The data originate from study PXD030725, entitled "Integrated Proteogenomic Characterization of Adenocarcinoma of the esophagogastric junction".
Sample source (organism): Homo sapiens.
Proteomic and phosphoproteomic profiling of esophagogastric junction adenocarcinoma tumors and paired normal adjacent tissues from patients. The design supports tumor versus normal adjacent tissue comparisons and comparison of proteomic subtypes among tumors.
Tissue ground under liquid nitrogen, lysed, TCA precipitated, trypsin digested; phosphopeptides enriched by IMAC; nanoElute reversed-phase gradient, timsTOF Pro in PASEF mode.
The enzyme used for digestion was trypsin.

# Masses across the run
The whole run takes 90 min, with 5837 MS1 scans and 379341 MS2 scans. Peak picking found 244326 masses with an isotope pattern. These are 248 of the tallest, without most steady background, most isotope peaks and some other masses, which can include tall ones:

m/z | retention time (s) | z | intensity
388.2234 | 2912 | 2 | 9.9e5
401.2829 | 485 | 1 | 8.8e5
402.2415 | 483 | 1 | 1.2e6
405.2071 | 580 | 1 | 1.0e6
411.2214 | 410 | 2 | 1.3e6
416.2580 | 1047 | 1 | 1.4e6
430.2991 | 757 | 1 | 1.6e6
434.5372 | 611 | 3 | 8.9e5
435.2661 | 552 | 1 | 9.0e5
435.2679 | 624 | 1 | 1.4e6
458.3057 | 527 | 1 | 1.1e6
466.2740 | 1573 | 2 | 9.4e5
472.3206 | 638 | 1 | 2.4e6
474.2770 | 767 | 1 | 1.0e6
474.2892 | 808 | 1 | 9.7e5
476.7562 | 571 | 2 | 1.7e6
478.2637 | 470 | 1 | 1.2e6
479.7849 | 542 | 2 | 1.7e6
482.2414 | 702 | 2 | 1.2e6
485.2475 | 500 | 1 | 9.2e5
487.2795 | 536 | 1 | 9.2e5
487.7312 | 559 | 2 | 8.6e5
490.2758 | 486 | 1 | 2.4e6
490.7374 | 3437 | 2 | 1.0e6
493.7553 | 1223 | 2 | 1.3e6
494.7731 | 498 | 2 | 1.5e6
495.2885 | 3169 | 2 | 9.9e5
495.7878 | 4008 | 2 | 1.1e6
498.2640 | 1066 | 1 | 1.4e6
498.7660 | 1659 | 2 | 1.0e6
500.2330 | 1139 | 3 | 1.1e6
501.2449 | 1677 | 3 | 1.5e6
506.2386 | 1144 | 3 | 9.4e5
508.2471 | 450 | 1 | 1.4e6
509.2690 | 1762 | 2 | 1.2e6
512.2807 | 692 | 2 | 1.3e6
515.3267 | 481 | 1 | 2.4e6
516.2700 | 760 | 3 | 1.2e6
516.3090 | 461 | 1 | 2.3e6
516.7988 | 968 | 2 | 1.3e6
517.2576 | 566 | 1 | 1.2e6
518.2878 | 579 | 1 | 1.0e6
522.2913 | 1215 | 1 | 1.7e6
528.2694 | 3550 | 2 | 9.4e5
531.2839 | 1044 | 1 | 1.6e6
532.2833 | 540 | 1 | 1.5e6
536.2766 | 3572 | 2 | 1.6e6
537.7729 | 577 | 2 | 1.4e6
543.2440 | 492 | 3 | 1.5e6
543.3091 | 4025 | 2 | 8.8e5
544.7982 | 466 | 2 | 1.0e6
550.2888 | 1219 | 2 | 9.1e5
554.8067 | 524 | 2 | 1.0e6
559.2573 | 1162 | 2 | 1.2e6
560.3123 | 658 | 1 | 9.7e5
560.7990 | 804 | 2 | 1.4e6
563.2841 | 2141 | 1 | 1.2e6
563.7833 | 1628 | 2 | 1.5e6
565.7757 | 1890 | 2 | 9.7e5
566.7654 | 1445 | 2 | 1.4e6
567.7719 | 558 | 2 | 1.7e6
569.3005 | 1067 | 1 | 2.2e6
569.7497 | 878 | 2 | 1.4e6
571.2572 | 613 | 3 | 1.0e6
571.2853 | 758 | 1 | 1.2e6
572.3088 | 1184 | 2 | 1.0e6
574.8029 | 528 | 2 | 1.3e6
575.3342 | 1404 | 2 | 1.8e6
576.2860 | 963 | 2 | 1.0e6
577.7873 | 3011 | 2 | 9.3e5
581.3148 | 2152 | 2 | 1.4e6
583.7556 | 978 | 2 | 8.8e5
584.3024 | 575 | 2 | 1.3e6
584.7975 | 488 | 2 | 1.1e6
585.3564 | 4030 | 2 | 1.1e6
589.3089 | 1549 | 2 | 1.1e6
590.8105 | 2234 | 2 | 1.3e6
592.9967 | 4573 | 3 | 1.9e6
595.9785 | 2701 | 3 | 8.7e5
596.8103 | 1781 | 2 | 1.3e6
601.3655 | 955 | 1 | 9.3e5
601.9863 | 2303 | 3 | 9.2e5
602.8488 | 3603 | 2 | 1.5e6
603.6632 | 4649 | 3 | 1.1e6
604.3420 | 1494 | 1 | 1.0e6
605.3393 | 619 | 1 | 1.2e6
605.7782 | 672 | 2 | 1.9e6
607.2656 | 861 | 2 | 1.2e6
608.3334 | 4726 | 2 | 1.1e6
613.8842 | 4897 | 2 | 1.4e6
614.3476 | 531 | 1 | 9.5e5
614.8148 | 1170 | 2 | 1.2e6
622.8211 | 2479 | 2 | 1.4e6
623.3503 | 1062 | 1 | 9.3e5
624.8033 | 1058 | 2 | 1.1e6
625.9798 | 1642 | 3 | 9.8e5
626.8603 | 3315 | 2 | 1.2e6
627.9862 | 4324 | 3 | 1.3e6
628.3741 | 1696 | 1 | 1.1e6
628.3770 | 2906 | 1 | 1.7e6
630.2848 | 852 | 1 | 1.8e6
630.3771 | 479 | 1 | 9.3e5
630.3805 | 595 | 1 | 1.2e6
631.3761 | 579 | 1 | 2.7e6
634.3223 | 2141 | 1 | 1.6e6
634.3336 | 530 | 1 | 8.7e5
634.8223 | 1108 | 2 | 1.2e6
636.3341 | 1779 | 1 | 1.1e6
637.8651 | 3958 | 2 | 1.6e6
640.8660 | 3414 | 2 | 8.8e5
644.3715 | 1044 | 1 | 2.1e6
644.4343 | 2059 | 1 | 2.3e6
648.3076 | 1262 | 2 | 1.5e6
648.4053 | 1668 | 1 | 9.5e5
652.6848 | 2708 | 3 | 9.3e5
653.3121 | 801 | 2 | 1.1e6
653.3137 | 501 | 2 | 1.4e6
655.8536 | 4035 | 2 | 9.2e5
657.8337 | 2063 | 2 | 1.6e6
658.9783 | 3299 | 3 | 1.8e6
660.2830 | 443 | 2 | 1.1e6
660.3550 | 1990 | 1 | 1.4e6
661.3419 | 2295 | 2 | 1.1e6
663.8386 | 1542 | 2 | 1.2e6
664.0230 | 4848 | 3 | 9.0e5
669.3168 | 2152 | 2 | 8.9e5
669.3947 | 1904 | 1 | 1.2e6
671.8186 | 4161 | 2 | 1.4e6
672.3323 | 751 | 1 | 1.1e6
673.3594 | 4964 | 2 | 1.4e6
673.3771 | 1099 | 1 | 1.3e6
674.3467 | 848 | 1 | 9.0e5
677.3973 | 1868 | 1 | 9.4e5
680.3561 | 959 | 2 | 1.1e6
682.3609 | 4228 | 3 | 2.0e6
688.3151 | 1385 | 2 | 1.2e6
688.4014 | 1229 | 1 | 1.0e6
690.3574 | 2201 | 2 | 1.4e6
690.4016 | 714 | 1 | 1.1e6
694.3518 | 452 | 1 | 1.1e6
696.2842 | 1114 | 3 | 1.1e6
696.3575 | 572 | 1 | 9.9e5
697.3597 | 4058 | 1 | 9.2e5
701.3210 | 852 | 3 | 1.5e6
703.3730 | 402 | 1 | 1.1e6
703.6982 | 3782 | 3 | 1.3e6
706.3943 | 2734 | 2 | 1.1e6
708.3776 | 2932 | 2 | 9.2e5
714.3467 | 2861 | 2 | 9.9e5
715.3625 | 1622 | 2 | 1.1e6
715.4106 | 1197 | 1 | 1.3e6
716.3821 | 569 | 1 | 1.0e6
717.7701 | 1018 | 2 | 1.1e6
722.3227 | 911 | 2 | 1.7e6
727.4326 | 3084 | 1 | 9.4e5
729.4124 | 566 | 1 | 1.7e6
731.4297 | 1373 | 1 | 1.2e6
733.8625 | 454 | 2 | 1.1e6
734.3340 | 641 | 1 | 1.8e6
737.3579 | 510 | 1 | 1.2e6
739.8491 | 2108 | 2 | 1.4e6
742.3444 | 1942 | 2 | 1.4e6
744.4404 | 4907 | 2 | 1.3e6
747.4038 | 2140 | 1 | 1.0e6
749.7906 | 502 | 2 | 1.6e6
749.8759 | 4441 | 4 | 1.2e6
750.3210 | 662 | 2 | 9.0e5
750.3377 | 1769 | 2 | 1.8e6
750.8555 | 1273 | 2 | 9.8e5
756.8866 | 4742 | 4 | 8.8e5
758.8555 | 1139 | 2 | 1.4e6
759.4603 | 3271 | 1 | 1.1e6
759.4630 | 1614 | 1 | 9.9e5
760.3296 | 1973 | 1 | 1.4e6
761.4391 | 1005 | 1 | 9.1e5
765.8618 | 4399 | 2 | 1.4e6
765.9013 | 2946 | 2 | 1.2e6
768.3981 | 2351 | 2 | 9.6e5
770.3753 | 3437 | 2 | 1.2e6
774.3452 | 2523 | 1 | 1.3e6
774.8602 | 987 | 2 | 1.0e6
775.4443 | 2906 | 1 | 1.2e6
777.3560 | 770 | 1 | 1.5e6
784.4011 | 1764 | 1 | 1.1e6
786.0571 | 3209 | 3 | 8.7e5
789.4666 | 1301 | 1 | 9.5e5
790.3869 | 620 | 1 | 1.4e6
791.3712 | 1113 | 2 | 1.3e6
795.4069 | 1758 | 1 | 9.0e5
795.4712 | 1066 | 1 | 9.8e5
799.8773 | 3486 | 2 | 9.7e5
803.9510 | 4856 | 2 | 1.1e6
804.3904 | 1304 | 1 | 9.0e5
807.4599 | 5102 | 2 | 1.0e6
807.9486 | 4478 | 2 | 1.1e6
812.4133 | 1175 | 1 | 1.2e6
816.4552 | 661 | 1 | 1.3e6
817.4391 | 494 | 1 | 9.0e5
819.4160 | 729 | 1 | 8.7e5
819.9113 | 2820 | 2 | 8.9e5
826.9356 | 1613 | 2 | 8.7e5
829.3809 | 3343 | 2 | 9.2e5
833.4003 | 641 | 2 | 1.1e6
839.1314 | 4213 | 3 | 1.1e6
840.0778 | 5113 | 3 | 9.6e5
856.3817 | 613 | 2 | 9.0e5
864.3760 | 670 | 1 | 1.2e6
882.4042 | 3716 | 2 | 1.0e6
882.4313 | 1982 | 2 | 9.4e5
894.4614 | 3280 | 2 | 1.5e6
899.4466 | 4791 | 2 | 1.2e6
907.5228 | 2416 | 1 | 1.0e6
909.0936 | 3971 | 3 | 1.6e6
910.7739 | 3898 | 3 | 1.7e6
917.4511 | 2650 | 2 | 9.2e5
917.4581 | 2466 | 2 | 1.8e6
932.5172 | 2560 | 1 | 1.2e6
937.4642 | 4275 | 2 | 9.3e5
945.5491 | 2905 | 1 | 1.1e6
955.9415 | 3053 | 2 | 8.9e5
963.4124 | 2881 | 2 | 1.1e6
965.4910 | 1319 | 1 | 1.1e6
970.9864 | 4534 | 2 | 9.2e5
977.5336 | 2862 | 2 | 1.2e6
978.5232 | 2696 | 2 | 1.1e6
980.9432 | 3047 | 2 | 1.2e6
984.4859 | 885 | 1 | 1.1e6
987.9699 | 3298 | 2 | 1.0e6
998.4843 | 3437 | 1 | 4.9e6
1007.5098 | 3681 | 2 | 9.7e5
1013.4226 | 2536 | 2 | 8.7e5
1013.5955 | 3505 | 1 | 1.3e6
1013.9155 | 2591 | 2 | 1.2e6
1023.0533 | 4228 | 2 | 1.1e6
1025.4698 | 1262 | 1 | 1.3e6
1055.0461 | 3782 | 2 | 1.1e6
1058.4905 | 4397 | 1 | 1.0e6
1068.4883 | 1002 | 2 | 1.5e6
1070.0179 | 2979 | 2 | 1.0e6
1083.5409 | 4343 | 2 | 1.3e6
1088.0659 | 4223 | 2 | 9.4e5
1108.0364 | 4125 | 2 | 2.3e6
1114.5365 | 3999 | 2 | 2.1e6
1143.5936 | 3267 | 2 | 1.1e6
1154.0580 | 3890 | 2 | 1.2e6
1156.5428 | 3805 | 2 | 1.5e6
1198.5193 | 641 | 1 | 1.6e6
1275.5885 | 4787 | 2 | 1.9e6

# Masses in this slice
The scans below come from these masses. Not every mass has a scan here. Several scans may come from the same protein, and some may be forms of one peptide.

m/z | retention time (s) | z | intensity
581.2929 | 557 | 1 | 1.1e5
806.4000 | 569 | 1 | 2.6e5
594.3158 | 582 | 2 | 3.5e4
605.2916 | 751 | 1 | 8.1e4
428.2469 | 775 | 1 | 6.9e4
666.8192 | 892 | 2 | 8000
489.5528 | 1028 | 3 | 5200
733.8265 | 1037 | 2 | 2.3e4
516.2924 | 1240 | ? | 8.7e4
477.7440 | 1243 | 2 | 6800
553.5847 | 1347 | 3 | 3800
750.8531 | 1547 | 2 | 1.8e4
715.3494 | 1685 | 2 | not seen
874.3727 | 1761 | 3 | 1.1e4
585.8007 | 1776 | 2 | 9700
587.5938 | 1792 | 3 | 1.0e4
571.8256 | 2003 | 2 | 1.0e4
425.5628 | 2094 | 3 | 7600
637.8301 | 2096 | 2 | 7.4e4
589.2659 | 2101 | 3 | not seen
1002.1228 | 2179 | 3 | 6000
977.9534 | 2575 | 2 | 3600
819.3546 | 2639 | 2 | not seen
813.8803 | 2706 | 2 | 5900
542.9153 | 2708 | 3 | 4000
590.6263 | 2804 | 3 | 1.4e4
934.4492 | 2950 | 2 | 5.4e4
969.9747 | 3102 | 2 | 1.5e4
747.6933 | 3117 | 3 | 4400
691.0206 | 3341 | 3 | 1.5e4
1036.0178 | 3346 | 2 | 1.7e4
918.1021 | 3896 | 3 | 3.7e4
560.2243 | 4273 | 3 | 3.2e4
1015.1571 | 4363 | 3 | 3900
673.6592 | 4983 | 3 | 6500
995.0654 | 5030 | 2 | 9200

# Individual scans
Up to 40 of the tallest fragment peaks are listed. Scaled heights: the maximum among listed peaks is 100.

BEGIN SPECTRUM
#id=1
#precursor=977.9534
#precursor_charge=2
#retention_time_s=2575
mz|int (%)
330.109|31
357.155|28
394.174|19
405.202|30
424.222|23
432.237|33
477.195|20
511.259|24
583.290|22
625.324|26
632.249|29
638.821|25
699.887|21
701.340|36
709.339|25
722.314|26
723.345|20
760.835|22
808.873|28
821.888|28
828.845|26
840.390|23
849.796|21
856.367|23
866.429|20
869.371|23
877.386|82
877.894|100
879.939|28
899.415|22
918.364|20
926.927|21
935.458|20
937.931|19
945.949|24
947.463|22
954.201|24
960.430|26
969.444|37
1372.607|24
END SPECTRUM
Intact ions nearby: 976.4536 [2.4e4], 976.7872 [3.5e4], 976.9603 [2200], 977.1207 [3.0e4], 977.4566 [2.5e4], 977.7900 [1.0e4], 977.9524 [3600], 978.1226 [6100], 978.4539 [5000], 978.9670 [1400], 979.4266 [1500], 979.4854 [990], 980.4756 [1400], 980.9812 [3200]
Explained peaks: 866.429 y8-H2O, 969.444 parent-NH3^2
Candidates: {"LYQAM(ox)GYEVDTSSAIYK": "60%"}

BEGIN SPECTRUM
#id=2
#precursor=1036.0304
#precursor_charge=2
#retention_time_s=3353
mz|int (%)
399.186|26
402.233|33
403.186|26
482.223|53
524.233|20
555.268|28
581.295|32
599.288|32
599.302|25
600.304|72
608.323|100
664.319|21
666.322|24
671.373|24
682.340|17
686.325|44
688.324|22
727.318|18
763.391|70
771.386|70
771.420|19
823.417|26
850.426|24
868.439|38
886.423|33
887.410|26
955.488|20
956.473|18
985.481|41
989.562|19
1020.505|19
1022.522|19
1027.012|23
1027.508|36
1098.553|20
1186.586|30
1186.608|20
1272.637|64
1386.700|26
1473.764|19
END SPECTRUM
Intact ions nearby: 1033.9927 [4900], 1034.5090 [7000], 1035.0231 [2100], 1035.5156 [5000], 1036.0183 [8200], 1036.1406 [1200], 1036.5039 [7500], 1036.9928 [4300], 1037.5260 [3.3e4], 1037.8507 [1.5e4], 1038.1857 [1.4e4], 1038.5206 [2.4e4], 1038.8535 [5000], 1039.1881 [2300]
Explained peaks: 608.323 y5, 771.386 y6, 886.423 y7, 985.481 y8, 1098.553 y9, 1272.637 y11, 399.186 b4, 599.302 b6, 686.325 b7, 482.223 b5-H2O, 581.295 b6-H2O, 868.439 b9-H2O, 1027.012 parent-H2O^2, 1027.508 parent-NH3^2
Candidates: {"PTEATVSLSSLVDYPHQAR": "99%"}

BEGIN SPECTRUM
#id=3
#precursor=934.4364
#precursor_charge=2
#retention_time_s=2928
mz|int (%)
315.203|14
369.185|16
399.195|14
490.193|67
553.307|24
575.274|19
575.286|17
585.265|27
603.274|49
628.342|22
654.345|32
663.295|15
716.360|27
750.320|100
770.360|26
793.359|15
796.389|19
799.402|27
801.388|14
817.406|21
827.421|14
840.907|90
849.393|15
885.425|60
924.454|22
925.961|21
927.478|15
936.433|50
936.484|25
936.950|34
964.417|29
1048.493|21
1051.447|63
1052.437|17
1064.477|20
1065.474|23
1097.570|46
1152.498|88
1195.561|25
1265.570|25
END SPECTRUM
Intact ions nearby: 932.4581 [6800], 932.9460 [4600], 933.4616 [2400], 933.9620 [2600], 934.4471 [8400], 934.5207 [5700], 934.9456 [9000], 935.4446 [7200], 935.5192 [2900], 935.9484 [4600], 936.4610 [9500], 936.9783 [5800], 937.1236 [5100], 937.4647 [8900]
Explained peaks: 663.295 y5, 750.320 y6, 849.393 y7, 964.417 y8, 1051.447 y9, 1152.498 y10, 1265.570 y11, 490.193 b4, 603.274 b5, 716.360 b6, 817.406 b7, 585.265 b5-H2O, 799.402 b7-H2O, 575.286 a5
Candidates: {"ISC(cam)ELLTSDVSQMNDR": "99%"}

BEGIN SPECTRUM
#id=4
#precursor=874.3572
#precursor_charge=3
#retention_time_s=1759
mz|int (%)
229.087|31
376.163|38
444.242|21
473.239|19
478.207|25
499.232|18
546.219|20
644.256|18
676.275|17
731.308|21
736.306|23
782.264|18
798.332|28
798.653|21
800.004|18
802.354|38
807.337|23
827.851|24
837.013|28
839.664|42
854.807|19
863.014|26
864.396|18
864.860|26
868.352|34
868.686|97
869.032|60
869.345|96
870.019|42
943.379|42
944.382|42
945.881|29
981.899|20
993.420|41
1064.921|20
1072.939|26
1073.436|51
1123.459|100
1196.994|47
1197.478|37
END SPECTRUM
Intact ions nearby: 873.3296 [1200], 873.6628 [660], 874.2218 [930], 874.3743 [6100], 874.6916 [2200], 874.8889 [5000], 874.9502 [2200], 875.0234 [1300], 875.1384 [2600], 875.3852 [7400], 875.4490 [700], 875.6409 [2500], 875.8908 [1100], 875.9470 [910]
Explained peaks: 731.308 y7, 802.354 y8, 827.851 y15^2, 943.379 y17^2, 1072.939 y19^2, 1123.459 y20^2, 1196.994 y21^2, 798.332 y21^3, 376.163 b3, 736.306 b6, 807.337 b7, 945.881 b16^2, 868.352 parent-H2O^3, 868.686 parent-NH3^3, 1073.436 y19^2 isotope
Candidates: {"NNFTC(cam)VAC(cam)HPTEDC(cam)IASGHMDGK": "90%"}

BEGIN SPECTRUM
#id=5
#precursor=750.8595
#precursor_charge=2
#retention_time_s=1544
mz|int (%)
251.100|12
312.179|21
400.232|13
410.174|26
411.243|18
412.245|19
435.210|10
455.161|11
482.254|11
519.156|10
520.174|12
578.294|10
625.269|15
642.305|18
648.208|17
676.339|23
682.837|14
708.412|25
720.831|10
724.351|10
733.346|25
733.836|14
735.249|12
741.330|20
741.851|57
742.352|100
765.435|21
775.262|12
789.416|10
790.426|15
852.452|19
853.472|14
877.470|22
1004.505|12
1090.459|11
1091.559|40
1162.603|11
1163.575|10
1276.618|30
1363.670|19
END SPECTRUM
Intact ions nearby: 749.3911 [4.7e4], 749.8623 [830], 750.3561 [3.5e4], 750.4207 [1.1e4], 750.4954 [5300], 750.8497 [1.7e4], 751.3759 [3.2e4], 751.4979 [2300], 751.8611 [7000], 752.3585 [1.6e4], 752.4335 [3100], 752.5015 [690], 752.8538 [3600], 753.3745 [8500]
Explained peaks: 676.339 y5, 789.416 y6, 1004.505 y8, 1091.559 y9, 1162.603 y10, 1276.618 y11, 1363.670 y12, 410.174 b4, 625.269 b6, 741.851 parent-H2O^2, 742.352 parent-NH3^2
Candidates: {"HSNASQSLC(cam)EIVR": "99%"}

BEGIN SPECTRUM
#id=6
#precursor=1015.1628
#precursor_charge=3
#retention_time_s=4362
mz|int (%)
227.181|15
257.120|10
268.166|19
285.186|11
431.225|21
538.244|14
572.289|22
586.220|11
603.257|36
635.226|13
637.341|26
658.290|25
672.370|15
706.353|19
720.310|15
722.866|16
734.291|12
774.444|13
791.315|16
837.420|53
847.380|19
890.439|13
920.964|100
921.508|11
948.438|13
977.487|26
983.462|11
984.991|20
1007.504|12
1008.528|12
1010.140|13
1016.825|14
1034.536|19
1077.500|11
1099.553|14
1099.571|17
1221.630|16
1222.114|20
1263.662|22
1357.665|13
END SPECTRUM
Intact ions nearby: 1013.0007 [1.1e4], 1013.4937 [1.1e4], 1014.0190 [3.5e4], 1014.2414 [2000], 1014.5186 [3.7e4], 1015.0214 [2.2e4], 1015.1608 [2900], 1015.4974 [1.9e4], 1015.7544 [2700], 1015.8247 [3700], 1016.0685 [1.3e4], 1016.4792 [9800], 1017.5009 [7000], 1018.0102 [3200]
Explained peaks: 637.341 y5, 837.420 y7, 1263.662 y13, 920.964 y18^2, 984.991 y19^2, 1034.536 y20^2, 603.257 b6, 734.291 b7, 847.380 b8, 586.220 b6-NH3, 268.166 int(PGL)
Candidates: {"VSC(cam)AGQMLEVQPGLYFGGAAAVAEPDHLR": "90%"}

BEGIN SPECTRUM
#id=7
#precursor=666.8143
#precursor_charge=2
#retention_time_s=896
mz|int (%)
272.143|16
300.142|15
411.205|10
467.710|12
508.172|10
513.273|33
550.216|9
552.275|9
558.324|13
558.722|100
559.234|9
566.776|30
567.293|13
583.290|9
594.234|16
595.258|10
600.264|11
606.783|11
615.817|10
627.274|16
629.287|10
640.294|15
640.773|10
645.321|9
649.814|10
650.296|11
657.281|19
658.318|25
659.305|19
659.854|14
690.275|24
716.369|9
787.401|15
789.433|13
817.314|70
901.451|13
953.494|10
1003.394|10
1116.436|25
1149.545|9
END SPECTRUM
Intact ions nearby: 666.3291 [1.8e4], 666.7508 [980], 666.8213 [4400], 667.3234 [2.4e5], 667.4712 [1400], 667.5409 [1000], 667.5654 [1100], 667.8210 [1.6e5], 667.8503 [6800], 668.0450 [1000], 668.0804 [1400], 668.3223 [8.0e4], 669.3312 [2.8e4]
Explained peaks: 901.451 y7, 659.305 b6, 658.318 parent-NH3^2
Candidates: {"SNTENLSQHFR": "50%"}

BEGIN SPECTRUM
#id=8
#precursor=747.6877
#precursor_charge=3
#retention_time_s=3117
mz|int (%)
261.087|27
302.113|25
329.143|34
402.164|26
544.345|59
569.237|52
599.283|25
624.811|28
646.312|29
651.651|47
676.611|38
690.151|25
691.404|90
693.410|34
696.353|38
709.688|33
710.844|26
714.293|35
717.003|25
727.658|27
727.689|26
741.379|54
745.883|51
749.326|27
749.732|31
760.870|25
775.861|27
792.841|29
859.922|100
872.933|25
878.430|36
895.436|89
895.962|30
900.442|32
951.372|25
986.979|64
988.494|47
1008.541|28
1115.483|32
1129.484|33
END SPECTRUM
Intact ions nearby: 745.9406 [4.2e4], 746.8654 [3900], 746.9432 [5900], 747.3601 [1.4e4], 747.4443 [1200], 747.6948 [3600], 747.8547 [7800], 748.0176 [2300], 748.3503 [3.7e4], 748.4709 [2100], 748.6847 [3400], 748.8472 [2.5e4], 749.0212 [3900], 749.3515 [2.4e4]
Explained peaks: 1129.484 y9, 986.979 y17^2
Candidates: {"HMQTAPLPVHFQMLC(cam)ESSK": "25%", "SYLLGNSSPRTQSPQNC(cam)SIM with an M+1 precursor": "20%"}
More than one sequence is compatible with the scan.

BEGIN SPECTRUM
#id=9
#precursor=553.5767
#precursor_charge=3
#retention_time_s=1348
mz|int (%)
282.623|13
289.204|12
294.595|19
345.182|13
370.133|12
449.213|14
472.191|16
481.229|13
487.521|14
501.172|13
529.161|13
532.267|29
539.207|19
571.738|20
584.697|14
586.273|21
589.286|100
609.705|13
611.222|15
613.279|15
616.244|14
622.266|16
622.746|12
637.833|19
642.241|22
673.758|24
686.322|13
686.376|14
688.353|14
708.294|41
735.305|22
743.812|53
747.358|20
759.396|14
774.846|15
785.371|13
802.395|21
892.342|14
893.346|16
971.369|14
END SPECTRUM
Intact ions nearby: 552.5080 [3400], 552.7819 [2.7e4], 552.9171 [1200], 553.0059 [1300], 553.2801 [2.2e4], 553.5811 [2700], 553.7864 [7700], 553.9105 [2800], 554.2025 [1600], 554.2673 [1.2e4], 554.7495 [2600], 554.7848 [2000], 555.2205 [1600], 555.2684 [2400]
Explained peaks: 532.267 y4, 589.286 y5, 688.353 y6, 802.395 y7, 529.161 b4, 642.241 b5, 971.369 b9, 785.371 y7-NH3
Candidates: {"C(cam)HAC(cam)IGGTNVGEDIR": "90%"}

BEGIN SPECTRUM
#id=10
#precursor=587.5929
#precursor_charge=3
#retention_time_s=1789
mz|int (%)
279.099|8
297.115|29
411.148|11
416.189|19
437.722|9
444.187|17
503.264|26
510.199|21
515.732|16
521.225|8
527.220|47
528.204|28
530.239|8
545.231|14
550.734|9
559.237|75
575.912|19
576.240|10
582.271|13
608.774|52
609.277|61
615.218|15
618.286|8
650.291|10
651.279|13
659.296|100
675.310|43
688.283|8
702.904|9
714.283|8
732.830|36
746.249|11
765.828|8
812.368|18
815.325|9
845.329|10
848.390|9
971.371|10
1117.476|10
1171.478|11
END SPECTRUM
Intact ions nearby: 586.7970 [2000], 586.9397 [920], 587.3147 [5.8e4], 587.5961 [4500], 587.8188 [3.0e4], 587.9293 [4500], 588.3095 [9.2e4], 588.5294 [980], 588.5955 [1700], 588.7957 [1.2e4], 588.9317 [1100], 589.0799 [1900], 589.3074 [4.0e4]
Explained peaks: 503.264 y4, 618.286 y5, 675.310 y6, 812.368 y7, 515.732 y9^2, 1117.476 y10, 559.237 y10^2, 608.774 y11^2, 659.296 y12^2, 732.830 y13^2, 297.115 b3, 444.187 b4, 545.231 b5, 550.734 y10-NH3^2, 650.291 y12-H2O^2, 527.220 b5-H2O, 528.204 b5-NH3, 416.189 a4, 609.277 y11^2 isotope
Candidates: {"(pyro)-EANFTVSSMHGDMPQK": "75%"}

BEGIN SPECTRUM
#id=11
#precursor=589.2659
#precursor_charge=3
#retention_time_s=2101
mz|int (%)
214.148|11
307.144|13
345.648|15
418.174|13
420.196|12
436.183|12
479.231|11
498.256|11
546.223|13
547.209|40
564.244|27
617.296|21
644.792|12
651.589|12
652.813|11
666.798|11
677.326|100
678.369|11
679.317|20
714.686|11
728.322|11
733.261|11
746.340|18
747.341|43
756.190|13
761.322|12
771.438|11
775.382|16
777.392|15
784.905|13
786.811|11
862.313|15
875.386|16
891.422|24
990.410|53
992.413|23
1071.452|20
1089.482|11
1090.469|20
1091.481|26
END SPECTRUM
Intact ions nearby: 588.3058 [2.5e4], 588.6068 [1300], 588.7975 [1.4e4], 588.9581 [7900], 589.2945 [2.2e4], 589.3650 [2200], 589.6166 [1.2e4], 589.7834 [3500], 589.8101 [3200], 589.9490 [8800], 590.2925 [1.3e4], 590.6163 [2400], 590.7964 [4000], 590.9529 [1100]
Explained peaks: 307.144 y2, 436.183 y3, 564.244 y4, 677.326 y5, 891.422 y7, 617.296 b5, 746.340 b6, 875.386 b7, 990.410 b8, 1089.482 b9, 418.174 y3-H2O, 728.322 b6-H2O, 1071.452 b9-H2O
Candidates: {"KELMDEEDVLQEC(cam)K": "99%"}

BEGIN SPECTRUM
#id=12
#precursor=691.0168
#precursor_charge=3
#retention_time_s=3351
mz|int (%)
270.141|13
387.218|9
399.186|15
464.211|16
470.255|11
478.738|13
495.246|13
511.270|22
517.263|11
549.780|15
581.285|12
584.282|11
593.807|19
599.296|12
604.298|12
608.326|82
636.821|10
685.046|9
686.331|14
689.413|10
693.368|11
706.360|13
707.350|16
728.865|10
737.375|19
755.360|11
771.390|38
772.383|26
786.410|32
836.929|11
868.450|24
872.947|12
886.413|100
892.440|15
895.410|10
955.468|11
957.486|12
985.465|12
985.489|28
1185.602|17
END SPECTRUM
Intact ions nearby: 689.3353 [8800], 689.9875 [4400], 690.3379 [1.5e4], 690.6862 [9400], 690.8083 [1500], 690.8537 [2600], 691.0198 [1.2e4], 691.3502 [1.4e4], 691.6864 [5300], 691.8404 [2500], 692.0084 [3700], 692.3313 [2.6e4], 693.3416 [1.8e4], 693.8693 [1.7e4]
The same neutral mass as scan 2, at another charge and at about the same time. Recurring here: that scan's b4, b6, b7, y5, y6, y7 and y8.
Explained peaks: 511.270 y4, 608.326 y5, 771.390 y6, 886.413 y7, 985.489 y8, 549.780 y9^2, 1185.602 y10, 636.821 y11^2, 693.368 y12^2, 786.410 y14^2, 836.929 y15^2, 399.186 b4, 599.296 b6, 686.331 b7, 581.285 b6-H2O, 868.450 b9-H2O, 955.468 b10-H2O
Candidates: {"PTEATVSLSSLVDYPHQAR": "99%"}

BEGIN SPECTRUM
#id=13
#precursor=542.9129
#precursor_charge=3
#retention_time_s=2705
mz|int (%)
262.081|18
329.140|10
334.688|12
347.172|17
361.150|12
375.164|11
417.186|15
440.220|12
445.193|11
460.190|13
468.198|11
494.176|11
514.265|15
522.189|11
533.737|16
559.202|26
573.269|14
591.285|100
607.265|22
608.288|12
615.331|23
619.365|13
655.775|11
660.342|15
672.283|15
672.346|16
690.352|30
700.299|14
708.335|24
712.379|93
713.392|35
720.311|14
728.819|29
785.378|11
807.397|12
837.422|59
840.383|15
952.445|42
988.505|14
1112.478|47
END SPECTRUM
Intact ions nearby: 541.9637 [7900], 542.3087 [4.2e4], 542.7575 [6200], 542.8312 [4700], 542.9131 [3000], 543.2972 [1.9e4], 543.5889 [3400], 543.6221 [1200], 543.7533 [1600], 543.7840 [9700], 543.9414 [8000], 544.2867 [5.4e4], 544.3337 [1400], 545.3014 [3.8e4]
Explained peaks: 591.285 y5, 690.352 y6, 837.422 y7, 952.445 y8, 1112.478 y9, 607.265 y10^2, 700.299 y11^2, 728.819 y12^2, 573.269 y5-H2O, 672.346 y6-H2O
Candidates: {"AVGWTC(cam)DFVGSYHK": "99%"}

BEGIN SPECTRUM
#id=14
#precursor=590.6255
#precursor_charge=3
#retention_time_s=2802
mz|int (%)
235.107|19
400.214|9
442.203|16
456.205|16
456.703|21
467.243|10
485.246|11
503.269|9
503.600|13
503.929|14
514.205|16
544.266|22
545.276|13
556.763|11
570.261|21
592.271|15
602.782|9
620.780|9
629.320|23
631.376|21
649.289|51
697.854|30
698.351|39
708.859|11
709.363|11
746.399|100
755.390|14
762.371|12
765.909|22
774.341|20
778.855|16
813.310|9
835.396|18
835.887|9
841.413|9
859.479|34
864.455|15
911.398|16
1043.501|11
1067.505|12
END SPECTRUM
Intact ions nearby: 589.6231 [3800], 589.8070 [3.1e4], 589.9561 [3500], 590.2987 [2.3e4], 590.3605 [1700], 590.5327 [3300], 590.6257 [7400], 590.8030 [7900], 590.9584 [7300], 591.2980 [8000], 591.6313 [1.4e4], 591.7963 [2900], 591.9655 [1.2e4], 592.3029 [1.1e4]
Explained peaks: 631.376 y5, 746.399 y6, 859.479 y7, 629.320 y11^2, 697.854 y12^2, 503.269 y13^3, 774.341 b7, 911.398 b8, 456.205 b8^2, 570.261 b10^2, 620.780 b11^2, 400.214 y3-NH3, 235.107 a2, 503.600 y13^3 isotope, 698.351 y12^2 isotope
Candidates: {"FDLHSSSHIDTLLER": "99%"}

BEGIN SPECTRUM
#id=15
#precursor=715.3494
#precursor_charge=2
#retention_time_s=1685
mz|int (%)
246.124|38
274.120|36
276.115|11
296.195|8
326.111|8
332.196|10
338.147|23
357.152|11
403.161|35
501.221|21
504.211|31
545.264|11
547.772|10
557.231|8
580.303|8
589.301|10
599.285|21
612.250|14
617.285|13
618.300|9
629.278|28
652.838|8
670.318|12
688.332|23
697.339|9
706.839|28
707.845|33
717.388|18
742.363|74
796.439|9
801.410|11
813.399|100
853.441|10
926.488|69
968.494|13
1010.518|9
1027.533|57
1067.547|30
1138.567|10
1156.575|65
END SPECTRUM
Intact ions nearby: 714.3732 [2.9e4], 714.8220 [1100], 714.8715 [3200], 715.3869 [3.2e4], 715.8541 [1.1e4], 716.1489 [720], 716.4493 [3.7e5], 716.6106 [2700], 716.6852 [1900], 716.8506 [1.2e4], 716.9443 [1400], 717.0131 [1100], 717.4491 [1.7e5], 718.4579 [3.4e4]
Explained peaks: 501.221 y4, 629.278 y5, 742.363 y6, 813.399 y7, 926.488 y8, 1027.533 y9, 1156.575 y10, 274.120 b2, 403.161 b3, 504.211 b4, 617.285 b5, 688.332 b6, 801.410 b7, 612.250 y5-NH3, 1010.518 y9-NH3, 1138.567 y10-H2O, 599.285 b5-H2O, 670.318 b6-H2O, 246.124 a2, 589.301 a5, 706.839 parent-NH3^2
Candidates: {"C(cam)LETLAIQC(cam)GHK": "99%"}

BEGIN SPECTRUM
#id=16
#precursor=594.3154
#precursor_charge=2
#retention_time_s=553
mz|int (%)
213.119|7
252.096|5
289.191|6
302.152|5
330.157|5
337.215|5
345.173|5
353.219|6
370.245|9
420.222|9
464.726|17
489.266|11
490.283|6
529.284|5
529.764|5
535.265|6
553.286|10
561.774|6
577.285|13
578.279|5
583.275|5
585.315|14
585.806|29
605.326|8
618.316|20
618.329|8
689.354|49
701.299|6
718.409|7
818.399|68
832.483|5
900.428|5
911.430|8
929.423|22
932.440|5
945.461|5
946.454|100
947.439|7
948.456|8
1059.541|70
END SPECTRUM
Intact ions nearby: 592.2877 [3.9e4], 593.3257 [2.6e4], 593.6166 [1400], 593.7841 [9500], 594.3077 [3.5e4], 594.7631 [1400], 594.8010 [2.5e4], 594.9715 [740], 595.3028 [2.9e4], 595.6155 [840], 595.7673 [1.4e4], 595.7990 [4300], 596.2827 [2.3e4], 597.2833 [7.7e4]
Explained peaks: 618.316 y5, 689.354 y6, 818.399 y7, 946.454 y8, 1059.541 y9, 370.245 b3, 900.428 b8, 929.423 y8-NH3, 464.726 y8-H2O^2, 353.219 b3-NH3, 585.315 parent-H2O^2, 585.806 parent-NH3^2
Candidates: {"KLQEAESNLR": "99%"}

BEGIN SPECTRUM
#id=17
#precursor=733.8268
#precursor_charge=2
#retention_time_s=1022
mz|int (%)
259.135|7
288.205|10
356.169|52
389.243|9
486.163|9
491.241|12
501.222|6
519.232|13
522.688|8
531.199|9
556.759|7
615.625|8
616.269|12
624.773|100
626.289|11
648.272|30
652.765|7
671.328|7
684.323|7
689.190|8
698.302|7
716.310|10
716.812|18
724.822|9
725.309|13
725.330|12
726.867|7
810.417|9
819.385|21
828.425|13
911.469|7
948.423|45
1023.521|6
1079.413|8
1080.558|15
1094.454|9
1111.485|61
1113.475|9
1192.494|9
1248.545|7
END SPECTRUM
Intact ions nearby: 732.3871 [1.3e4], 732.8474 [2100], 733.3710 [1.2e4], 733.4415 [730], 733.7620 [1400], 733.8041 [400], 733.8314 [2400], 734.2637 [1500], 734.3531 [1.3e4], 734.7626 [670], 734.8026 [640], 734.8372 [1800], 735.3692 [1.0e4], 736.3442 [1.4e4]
Explained peaks: 389.243 y3, 819.385 y7, 948.423 y8, 1111.485 y9, 1248.545 y10, 624.773 y10^2, 698.302 y11^2, 356.169 b3, 519.232 b4, 648.272 b5, 1094.454 y9-NH3, 616.269 y10-NH3^2, 501.222 b4-H2O, 531.199 b9-NH3^2, 491.241 a4, 724.822 parent-H2O^2, 725.309 parent-NH3^2, 725.330 parent-H2O^2 isotope
Candidates: {"AFHYESNNDLEK": "99%"}

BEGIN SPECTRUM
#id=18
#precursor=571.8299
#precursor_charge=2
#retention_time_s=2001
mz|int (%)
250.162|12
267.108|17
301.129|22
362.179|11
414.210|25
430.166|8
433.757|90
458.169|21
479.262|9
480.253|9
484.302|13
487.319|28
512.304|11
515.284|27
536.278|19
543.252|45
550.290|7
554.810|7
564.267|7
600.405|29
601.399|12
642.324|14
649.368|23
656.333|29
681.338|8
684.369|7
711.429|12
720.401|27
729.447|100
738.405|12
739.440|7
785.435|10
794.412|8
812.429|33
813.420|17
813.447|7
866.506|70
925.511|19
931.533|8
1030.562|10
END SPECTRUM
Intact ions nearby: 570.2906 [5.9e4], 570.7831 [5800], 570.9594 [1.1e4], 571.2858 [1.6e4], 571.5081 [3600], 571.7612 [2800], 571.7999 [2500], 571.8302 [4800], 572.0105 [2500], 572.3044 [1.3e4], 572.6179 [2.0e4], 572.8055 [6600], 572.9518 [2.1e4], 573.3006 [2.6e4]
Explained peaks: 487.319 y5, 600.405 y6, 729.447 y7, 866.506 y8, 433.757 y8^2, 515.284 y9^2, 414.210 b3, 543.252 b4, 656.333 b5, 812.429 b7, 925.511 b8, 711.429 y7-H2O, 794.412 b7-H2O, 267.108 int(HE), 301.129 int(YH), 430.166 int(YHE), 479.262 int(HELV)
Candidates: {"LYHELVGLAK": "99%"}

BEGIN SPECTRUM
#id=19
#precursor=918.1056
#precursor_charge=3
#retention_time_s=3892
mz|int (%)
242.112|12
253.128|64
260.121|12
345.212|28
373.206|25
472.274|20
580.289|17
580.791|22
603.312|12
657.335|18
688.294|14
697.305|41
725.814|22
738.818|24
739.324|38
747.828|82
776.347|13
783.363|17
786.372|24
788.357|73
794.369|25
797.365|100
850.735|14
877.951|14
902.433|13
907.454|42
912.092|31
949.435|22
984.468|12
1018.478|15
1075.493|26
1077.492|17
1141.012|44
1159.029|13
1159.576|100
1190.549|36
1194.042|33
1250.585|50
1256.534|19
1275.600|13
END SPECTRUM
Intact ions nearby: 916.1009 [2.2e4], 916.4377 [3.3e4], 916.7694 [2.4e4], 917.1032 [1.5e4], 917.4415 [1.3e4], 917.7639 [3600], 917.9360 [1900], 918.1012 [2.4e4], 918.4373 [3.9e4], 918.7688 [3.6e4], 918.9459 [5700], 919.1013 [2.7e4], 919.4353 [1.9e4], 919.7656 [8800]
Explained peaks: 1075.493 y21^2, 1141.012 y22^2, 1190.549 y23^2, 1275.600 y25^2, 850.735 y25^3, 260.121 b3, 373.206 b4, 472.274 b5, 603.312 b6, 786.372 b16^2, 242.112 b3-H2O, 345.212 a4, 912.092 parent-H2O^3
Candidates: {"TTGIVMDSGDGVTHTVPIYEGNALPHA": "60%"}

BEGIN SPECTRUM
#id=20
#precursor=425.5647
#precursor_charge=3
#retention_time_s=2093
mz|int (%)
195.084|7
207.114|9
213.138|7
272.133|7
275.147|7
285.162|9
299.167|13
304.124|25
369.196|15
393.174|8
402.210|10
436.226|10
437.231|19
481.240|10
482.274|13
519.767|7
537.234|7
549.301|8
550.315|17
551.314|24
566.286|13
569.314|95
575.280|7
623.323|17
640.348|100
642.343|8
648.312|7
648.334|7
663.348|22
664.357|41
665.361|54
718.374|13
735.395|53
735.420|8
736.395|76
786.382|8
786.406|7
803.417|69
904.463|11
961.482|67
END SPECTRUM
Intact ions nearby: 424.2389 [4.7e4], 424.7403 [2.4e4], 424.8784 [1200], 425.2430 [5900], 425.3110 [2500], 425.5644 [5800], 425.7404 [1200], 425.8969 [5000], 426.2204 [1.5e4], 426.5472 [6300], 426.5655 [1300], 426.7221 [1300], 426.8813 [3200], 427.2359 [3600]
Explained peaks: 369.196 y3, 482.274 y4, 569.314 y5, 285.162 y5^2, 640.348 y6, 803.417 y7, 402.210 y7^2, 904.463 y8, 961.482 y9, 481.240 y9^2, 551.314 y5-H2O, 623.323 y6-NH3, 786.382 y7-NH3, 393.174 int(GTYA)
Candidates: {"LSLGTYASLHGR": "99%"}

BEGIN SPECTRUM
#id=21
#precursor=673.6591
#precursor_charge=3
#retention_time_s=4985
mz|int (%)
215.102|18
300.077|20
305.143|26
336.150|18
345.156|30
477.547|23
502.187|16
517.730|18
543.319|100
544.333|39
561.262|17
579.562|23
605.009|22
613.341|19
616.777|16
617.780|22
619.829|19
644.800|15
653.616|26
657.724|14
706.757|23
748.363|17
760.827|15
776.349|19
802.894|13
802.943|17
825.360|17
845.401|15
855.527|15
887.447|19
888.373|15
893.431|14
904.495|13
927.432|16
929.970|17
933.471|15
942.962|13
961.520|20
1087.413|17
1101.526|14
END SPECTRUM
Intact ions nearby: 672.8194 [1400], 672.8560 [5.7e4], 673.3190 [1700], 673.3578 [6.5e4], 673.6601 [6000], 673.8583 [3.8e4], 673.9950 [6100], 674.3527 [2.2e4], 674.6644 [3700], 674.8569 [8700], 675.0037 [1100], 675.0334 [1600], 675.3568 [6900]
Explained peaks: 543.319 y5, 887.447 y15^2, 345.156 b3, 616.777 b10^2
Candidates: {"NMVDYHLIMDMIPAISR": "90%"}

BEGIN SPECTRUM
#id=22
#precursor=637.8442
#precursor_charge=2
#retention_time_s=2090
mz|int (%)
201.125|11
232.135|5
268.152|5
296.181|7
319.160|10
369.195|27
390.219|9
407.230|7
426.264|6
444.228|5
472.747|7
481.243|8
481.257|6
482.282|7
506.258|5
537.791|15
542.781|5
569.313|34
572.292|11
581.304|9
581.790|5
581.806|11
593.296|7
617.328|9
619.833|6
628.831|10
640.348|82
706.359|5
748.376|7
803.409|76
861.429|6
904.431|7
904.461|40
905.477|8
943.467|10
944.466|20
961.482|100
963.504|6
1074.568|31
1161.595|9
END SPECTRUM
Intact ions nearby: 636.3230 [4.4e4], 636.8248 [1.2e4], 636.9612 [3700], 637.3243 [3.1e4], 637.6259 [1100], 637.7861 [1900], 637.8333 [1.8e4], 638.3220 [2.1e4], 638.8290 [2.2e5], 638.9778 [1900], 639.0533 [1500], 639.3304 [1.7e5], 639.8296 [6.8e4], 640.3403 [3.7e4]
Same neutral mass as scan 20, at another charge and at about the same time. Shared peaks include that scan's y3, y4, y5, y6, y7, y8, y9 and y9^2.
Explained peaks: 369.195 y3, 482.282 y4, 569.313 y5, 640.348 y6, 803.409 y7, 904.461 y8, 961.482 y9, 481.243 y9^2, 1074.568 y10, 537.791 y10^2, 1161.595 y11, 581.304 y11^2, 201.125 b2, 444.228 y8-NH3^2, 943.467 y9-H2O, 944.466 y9-NH3, 572.292 y11-H2O^2, 617.328 b6-H2O, 628.831 parent-H2O^2, 581.806 y11^2 isotope
Candidates: {"LSLGTYASLHGR": "99%"}

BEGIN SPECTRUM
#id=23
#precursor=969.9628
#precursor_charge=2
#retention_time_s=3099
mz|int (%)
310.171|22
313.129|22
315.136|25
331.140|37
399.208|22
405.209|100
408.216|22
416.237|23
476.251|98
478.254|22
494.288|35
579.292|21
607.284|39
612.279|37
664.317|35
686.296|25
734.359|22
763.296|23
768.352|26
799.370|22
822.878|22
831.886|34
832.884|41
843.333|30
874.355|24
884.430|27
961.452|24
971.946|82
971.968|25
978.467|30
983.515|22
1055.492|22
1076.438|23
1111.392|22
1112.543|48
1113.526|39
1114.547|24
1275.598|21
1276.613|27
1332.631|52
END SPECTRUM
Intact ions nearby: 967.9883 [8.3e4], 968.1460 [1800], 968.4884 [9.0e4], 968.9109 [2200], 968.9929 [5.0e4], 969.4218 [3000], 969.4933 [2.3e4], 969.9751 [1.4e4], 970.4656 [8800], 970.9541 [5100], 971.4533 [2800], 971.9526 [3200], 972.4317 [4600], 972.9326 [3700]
Explained peaks: 310.171 y2, 494.288 y4, 884.430 y8, 983.515 y9, 1112.543 y10, 1275.598 y11, 1332.631 y12, 831.886 y15^2, 405.209 b3, 476.251 b4, 607.284 b5, 664.317 b6, 1055.492 b9, 822.878 y15-H2O^2, 579.292 a5, 961.452 parent-NH3^2, 331.140 int(QAM)
Candidates: {"LYQAMGYEVDTSSAIYK": "99%"}

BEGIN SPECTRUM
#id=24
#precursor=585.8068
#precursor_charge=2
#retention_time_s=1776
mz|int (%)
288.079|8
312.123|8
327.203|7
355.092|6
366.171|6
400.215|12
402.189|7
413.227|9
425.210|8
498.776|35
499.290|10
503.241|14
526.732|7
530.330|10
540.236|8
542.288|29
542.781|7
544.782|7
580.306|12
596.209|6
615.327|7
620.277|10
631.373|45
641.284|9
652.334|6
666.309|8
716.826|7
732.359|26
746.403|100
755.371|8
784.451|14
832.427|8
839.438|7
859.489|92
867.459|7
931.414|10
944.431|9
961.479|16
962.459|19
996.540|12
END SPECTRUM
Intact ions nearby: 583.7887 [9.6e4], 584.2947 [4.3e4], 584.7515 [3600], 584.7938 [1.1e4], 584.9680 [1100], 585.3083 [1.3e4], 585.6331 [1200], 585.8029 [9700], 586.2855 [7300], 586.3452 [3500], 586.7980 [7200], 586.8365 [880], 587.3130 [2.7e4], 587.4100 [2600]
Explained peaks: 530.330 y4, 631.373 y5, 746.403 y6, 859.489 y7, 996.540 y8, 498.776 y8^2, 542.288 y9^2, 312.123 b3, 425.210 b4, 540.236 b5, 641.284 b6, 867.459 b8, 400.215 y3-NH3
Candidates: {"SSHIDTLLER": "50%", "SSHLDTLLER": "50%"}
The sequence fits with Ile and with Leu.

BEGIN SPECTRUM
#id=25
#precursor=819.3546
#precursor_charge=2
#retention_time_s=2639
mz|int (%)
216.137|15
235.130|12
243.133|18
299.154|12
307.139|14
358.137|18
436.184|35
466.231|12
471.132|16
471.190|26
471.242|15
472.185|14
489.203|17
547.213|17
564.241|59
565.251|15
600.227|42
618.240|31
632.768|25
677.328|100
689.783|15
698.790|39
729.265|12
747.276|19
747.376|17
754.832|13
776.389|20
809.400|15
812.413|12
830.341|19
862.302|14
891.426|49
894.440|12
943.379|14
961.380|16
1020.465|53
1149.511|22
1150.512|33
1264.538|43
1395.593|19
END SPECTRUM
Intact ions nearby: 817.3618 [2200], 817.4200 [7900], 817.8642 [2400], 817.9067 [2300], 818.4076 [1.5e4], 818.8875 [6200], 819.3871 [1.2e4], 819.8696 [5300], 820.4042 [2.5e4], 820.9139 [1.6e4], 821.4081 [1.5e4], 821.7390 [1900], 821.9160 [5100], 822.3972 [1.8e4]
Against scan 11, this peptide measures about 128.08 Da lighter. The peaks in common include scan 11's y2, y3, y4, y5 and y7. Shifted by that mass: scan 11's b5 to 489.203 (b4 here), b9 to 961.380 (b8 here).
Explained peaks: 307.139 y2, 436.184 y3, 564.241 y4, 677.328 y5, 776.389 y6, 891.426 y7, 1020.465 y8, 1149.511 y9, 1264.538 y10, 632.768 y10^2, 1395.593 y11, 754.832 y12^2, 243.133 b2, 489.203 b4, 618.240 b5, 747.276 b6, 862.302 b7, 961.380 b8, 547.213 y4-NH3, 689.783 y11-NH3^2, 471.190 b4-H2O, 600.227 b5-H2O, 729.265 b6-H2O, 943.379 b8-H2O
Candidates: {"ELMDEEDVLQEC(cam)K": "99%"}

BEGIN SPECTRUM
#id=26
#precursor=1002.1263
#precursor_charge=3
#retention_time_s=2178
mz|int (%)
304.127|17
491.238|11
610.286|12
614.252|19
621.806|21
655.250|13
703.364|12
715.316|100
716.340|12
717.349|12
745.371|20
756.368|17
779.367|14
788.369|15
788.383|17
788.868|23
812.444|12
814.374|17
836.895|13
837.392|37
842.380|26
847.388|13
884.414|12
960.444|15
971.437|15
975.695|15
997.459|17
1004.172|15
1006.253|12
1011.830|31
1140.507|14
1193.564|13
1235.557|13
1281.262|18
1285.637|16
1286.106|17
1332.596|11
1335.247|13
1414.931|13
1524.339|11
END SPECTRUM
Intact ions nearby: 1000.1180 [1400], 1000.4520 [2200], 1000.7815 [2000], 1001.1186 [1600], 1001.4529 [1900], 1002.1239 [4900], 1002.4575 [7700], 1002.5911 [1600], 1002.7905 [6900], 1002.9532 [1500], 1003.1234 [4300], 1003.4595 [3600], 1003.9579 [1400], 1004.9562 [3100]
Explained peaks: 703.364 y7, 1332.596 y13, 715.316 y14^2, 971.437 y20^2, 1235.557 y25^2, 716.340 b14^2, 788.369 b16^2, 836.895 b17^2, 304.127 b3-H2O, 779.367 b16-H2O^2, 788.868 b16^2 isotope
Candidates: {"SSFNVSDVARPEAAGSPPEEGGC(cam)TEGTPAK": "60%"}

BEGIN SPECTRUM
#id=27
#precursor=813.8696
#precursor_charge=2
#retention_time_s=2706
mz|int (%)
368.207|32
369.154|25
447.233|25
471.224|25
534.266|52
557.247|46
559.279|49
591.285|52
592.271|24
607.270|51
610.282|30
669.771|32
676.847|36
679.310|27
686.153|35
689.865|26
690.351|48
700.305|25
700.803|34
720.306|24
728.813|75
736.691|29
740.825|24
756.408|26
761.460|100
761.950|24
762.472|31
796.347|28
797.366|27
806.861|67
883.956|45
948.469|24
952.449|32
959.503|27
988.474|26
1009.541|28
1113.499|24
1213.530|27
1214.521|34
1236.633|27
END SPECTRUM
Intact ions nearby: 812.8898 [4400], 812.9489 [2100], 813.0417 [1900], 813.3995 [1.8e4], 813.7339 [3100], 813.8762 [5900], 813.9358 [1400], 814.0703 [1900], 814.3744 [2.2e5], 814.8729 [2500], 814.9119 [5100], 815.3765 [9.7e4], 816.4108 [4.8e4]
The same neutral mass as scan 13, in a different charge state and at about the same time. The peaks in common include scan 13's y5, y6, y8, y10^2, y11^2 and y12^2.
Explained peaks: 447.233 y3, 534.266 y4, 591.285 y5, 690.351 y6, 952.449 y8, 1213.530 y10, 607.270 y10^2, 700.305 y11^2, 728.813 y12^2, 740.825 b13^2, 720.306 y12-NH3^2, 700.803 y11^2 isotope
Candidates: {"AVGWTC(cam)DFVGSYHK": "99%"}

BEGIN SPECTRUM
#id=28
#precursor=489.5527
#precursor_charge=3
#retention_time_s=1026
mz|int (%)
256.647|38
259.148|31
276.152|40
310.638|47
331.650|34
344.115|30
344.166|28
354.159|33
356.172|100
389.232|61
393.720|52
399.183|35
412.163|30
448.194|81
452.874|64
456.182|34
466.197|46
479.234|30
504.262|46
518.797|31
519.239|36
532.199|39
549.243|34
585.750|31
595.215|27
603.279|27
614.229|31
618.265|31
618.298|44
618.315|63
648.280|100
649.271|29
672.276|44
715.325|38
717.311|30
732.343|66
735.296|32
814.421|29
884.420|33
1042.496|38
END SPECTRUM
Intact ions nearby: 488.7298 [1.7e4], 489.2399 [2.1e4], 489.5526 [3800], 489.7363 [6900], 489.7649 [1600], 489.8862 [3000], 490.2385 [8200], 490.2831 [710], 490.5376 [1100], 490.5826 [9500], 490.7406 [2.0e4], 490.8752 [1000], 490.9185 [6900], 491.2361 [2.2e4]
The same neutral mass as scan 17, in a different charge state and at about the same time. Shared peaks include that scan's b3, b4, b5 and y3.
Explained peaks: 276.152 y2, 389.232 y3, 504.262 y4, 618.315 y5, 732.343 y6, 356.172 b3, 519.239 b4, 648.280 b5, 735.296 b6, 715.325 y6-NH3, 466.197 y8-NH3^2, 717.311 b6-H2O, 344.115 int(NND), 448.194 int(FHY)
Candidates: {"AFHYESNNDLEK": "99%"}

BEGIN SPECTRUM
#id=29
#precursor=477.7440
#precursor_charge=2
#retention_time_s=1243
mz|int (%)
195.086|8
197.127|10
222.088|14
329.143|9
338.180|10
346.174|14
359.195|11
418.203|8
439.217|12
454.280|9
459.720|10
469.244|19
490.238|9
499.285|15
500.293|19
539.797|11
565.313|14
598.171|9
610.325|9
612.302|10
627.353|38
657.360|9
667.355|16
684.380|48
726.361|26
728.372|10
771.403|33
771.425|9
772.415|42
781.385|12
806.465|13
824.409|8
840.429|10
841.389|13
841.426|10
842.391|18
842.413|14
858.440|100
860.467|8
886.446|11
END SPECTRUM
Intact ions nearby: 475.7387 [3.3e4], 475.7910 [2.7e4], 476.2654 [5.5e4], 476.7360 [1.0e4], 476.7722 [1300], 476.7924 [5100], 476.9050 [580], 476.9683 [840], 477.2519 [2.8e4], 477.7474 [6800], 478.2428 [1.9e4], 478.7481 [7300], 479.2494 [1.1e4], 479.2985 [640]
Explained peaks: none made
Candidates: unknown

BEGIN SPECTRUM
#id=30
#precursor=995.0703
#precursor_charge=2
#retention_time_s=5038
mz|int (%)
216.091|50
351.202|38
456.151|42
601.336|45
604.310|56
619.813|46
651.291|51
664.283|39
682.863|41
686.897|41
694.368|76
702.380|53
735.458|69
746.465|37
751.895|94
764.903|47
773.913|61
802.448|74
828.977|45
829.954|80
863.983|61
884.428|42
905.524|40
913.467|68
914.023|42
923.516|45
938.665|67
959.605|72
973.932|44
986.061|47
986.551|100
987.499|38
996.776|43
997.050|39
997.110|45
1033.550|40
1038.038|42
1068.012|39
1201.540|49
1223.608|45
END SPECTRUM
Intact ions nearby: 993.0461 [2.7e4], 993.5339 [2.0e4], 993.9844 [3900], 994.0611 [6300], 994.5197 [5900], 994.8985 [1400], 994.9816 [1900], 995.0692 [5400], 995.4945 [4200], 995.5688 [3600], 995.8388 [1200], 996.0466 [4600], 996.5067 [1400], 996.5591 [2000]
Explained peaks: 601.336 b5, 702.380 b6, 913.467 b8-NH3, 986.061 parent-H2O^2, 986.551 parent-NH3^2
Candidates: {"YPLLNTVETLTAAGTLIAK": "60%"}

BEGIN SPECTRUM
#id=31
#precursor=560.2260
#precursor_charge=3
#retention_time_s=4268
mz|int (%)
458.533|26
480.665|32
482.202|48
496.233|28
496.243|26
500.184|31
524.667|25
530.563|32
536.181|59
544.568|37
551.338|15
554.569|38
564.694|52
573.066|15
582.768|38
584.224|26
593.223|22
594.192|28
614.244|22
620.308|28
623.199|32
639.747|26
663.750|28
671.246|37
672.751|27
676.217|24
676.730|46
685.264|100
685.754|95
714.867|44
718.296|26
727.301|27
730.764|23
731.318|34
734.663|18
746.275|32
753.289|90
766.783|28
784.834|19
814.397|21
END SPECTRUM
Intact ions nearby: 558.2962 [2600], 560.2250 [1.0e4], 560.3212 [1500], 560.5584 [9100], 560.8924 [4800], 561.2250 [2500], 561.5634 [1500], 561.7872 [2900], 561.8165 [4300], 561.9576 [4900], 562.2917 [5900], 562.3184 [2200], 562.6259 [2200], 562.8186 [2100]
Explained peaks: none made
Candidates: not identified

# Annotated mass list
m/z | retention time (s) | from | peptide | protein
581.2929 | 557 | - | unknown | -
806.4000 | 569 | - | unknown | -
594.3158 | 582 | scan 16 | KLQEAESNLR | ARHGAP45
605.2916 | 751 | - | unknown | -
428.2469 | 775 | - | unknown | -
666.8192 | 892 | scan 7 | SNTENLSQHFR (only a guess) | LIMA1, if the peptide is right
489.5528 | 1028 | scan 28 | AFHYESNNDLEK | ARHGAP45
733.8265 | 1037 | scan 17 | AFHYESNNDLEK | ARHGAP45
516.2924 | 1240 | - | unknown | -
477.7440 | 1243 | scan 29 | unknown | -
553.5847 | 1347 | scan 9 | C(cam)HAC(cam)IGGTNVGEDIR | EIF4A3
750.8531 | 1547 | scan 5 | HSNASQSLC(cam)EIVR | PPP6R3
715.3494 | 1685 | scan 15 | C(cam)LETLAIQC(cam)GHK | ARHGAP45
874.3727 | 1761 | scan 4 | NNFTC(cam)VAC(cam)HPTEDC(cam)IASGHMDGK | WDR75
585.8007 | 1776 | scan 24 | SSHIDTLLER (I or L uncertain) | PPP6R3 (or a close relative)
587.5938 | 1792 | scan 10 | (pyro)-EANFTVSSMHGDMPQK (uncertain) | EIF4A3, if the peptide is right
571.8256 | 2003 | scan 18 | LYHELVGLAK | ARHGAP45
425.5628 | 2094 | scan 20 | LSLGTYASLHGR | LIMA1
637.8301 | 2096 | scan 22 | LSLGTYASLHGR | LIMA1
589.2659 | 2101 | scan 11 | KELMDEEDVLQEC(cam)K | PPP6R3
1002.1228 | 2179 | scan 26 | SSFNVSDVARPEAAGSPPEEGGC(cam)TEGTPAK (uncertain) | ARHGAP45, if the peptide is right
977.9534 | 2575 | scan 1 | LYQAM(ox)GYEVDTSSAIYK (uncertain) | DUSP12, if the peptide is right
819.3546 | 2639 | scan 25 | ELMDEEDVLQEC(cam)K | PPP6R3
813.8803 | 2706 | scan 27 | AVGWTC(cam)DFVGSYHK | WDR75
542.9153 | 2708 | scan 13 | AVGWTC(cam)DFVGSYHK | WDR75
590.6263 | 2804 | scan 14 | FDLHSSSHIDTLLER | PPP6R3
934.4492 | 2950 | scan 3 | ISC(cam)ELLTSDVSQMNDR | PPP6R3
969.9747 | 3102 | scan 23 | LYQAMGYEVDTSSAIYK | DUSP12
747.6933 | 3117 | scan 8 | HMQTAPLPVHFQMLC(cam)ESSK (only a guess) | ARHGAP45, if the peptide is right
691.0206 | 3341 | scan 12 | PTEATVSLSSLVDYPHQAR | ARHGAP45
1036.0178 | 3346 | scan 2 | PTEATVSLSSLVDYPHQAR | ARHGAP45
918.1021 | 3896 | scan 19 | TTGIVMDSGDGVTHTVPIYEGNALPHA (uncertain) | POTEE (or a close relative), if the peptide is right
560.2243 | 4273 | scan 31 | unknown | -
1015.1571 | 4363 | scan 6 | VSC(cam)AGQMLEVQPGLYFGGAAAVAEPDHLR | DUSP12
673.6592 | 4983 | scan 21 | NMVDYHLIMDMIPAISR | NAT10
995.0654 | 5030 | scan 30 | YPLLNTVETLTAAGTLIAK (uncertain) | ARHGAP45, if the peptide is right

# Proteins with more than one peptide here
- Scans 2, 12, 15, 16, 17, 18 and 28: 5 peptides of Rho GTPase-activating protein 45 (ARHGAP45, Q92619). These scans cover residues 189-200, 394-403, 739-750, 849-858 and 943-961 of its 1136 residues. Scans 8, 26 and 30 may belong here too.
- Scans 3, 5, 11, 14, 24 and 25: 6 peptides of Serine/threonine-protein phosphatase 6 regulatory subunit 3 (PPP6R3, Q5H9R7). These scans cover residues 5-19, 25-38, 80-95 and 208-220 of its 873 residues. 1 of the peptides could also come from a close relative.
- Scans 4, 13 and 27: 2 peptides of WD repeat-containing protein 75 (WDR75, Q8IWA0). These scans cover residues 204-226 and 485-498 of its 830 residues.
- Scans 6 and 23: 2 peptides of Dual specificity protein phosphatase 12 (DUSP12, Q9UNI6). These scans cover residues 21-49 and 164-180 of its 340 residues. Scan 1 may belong here too.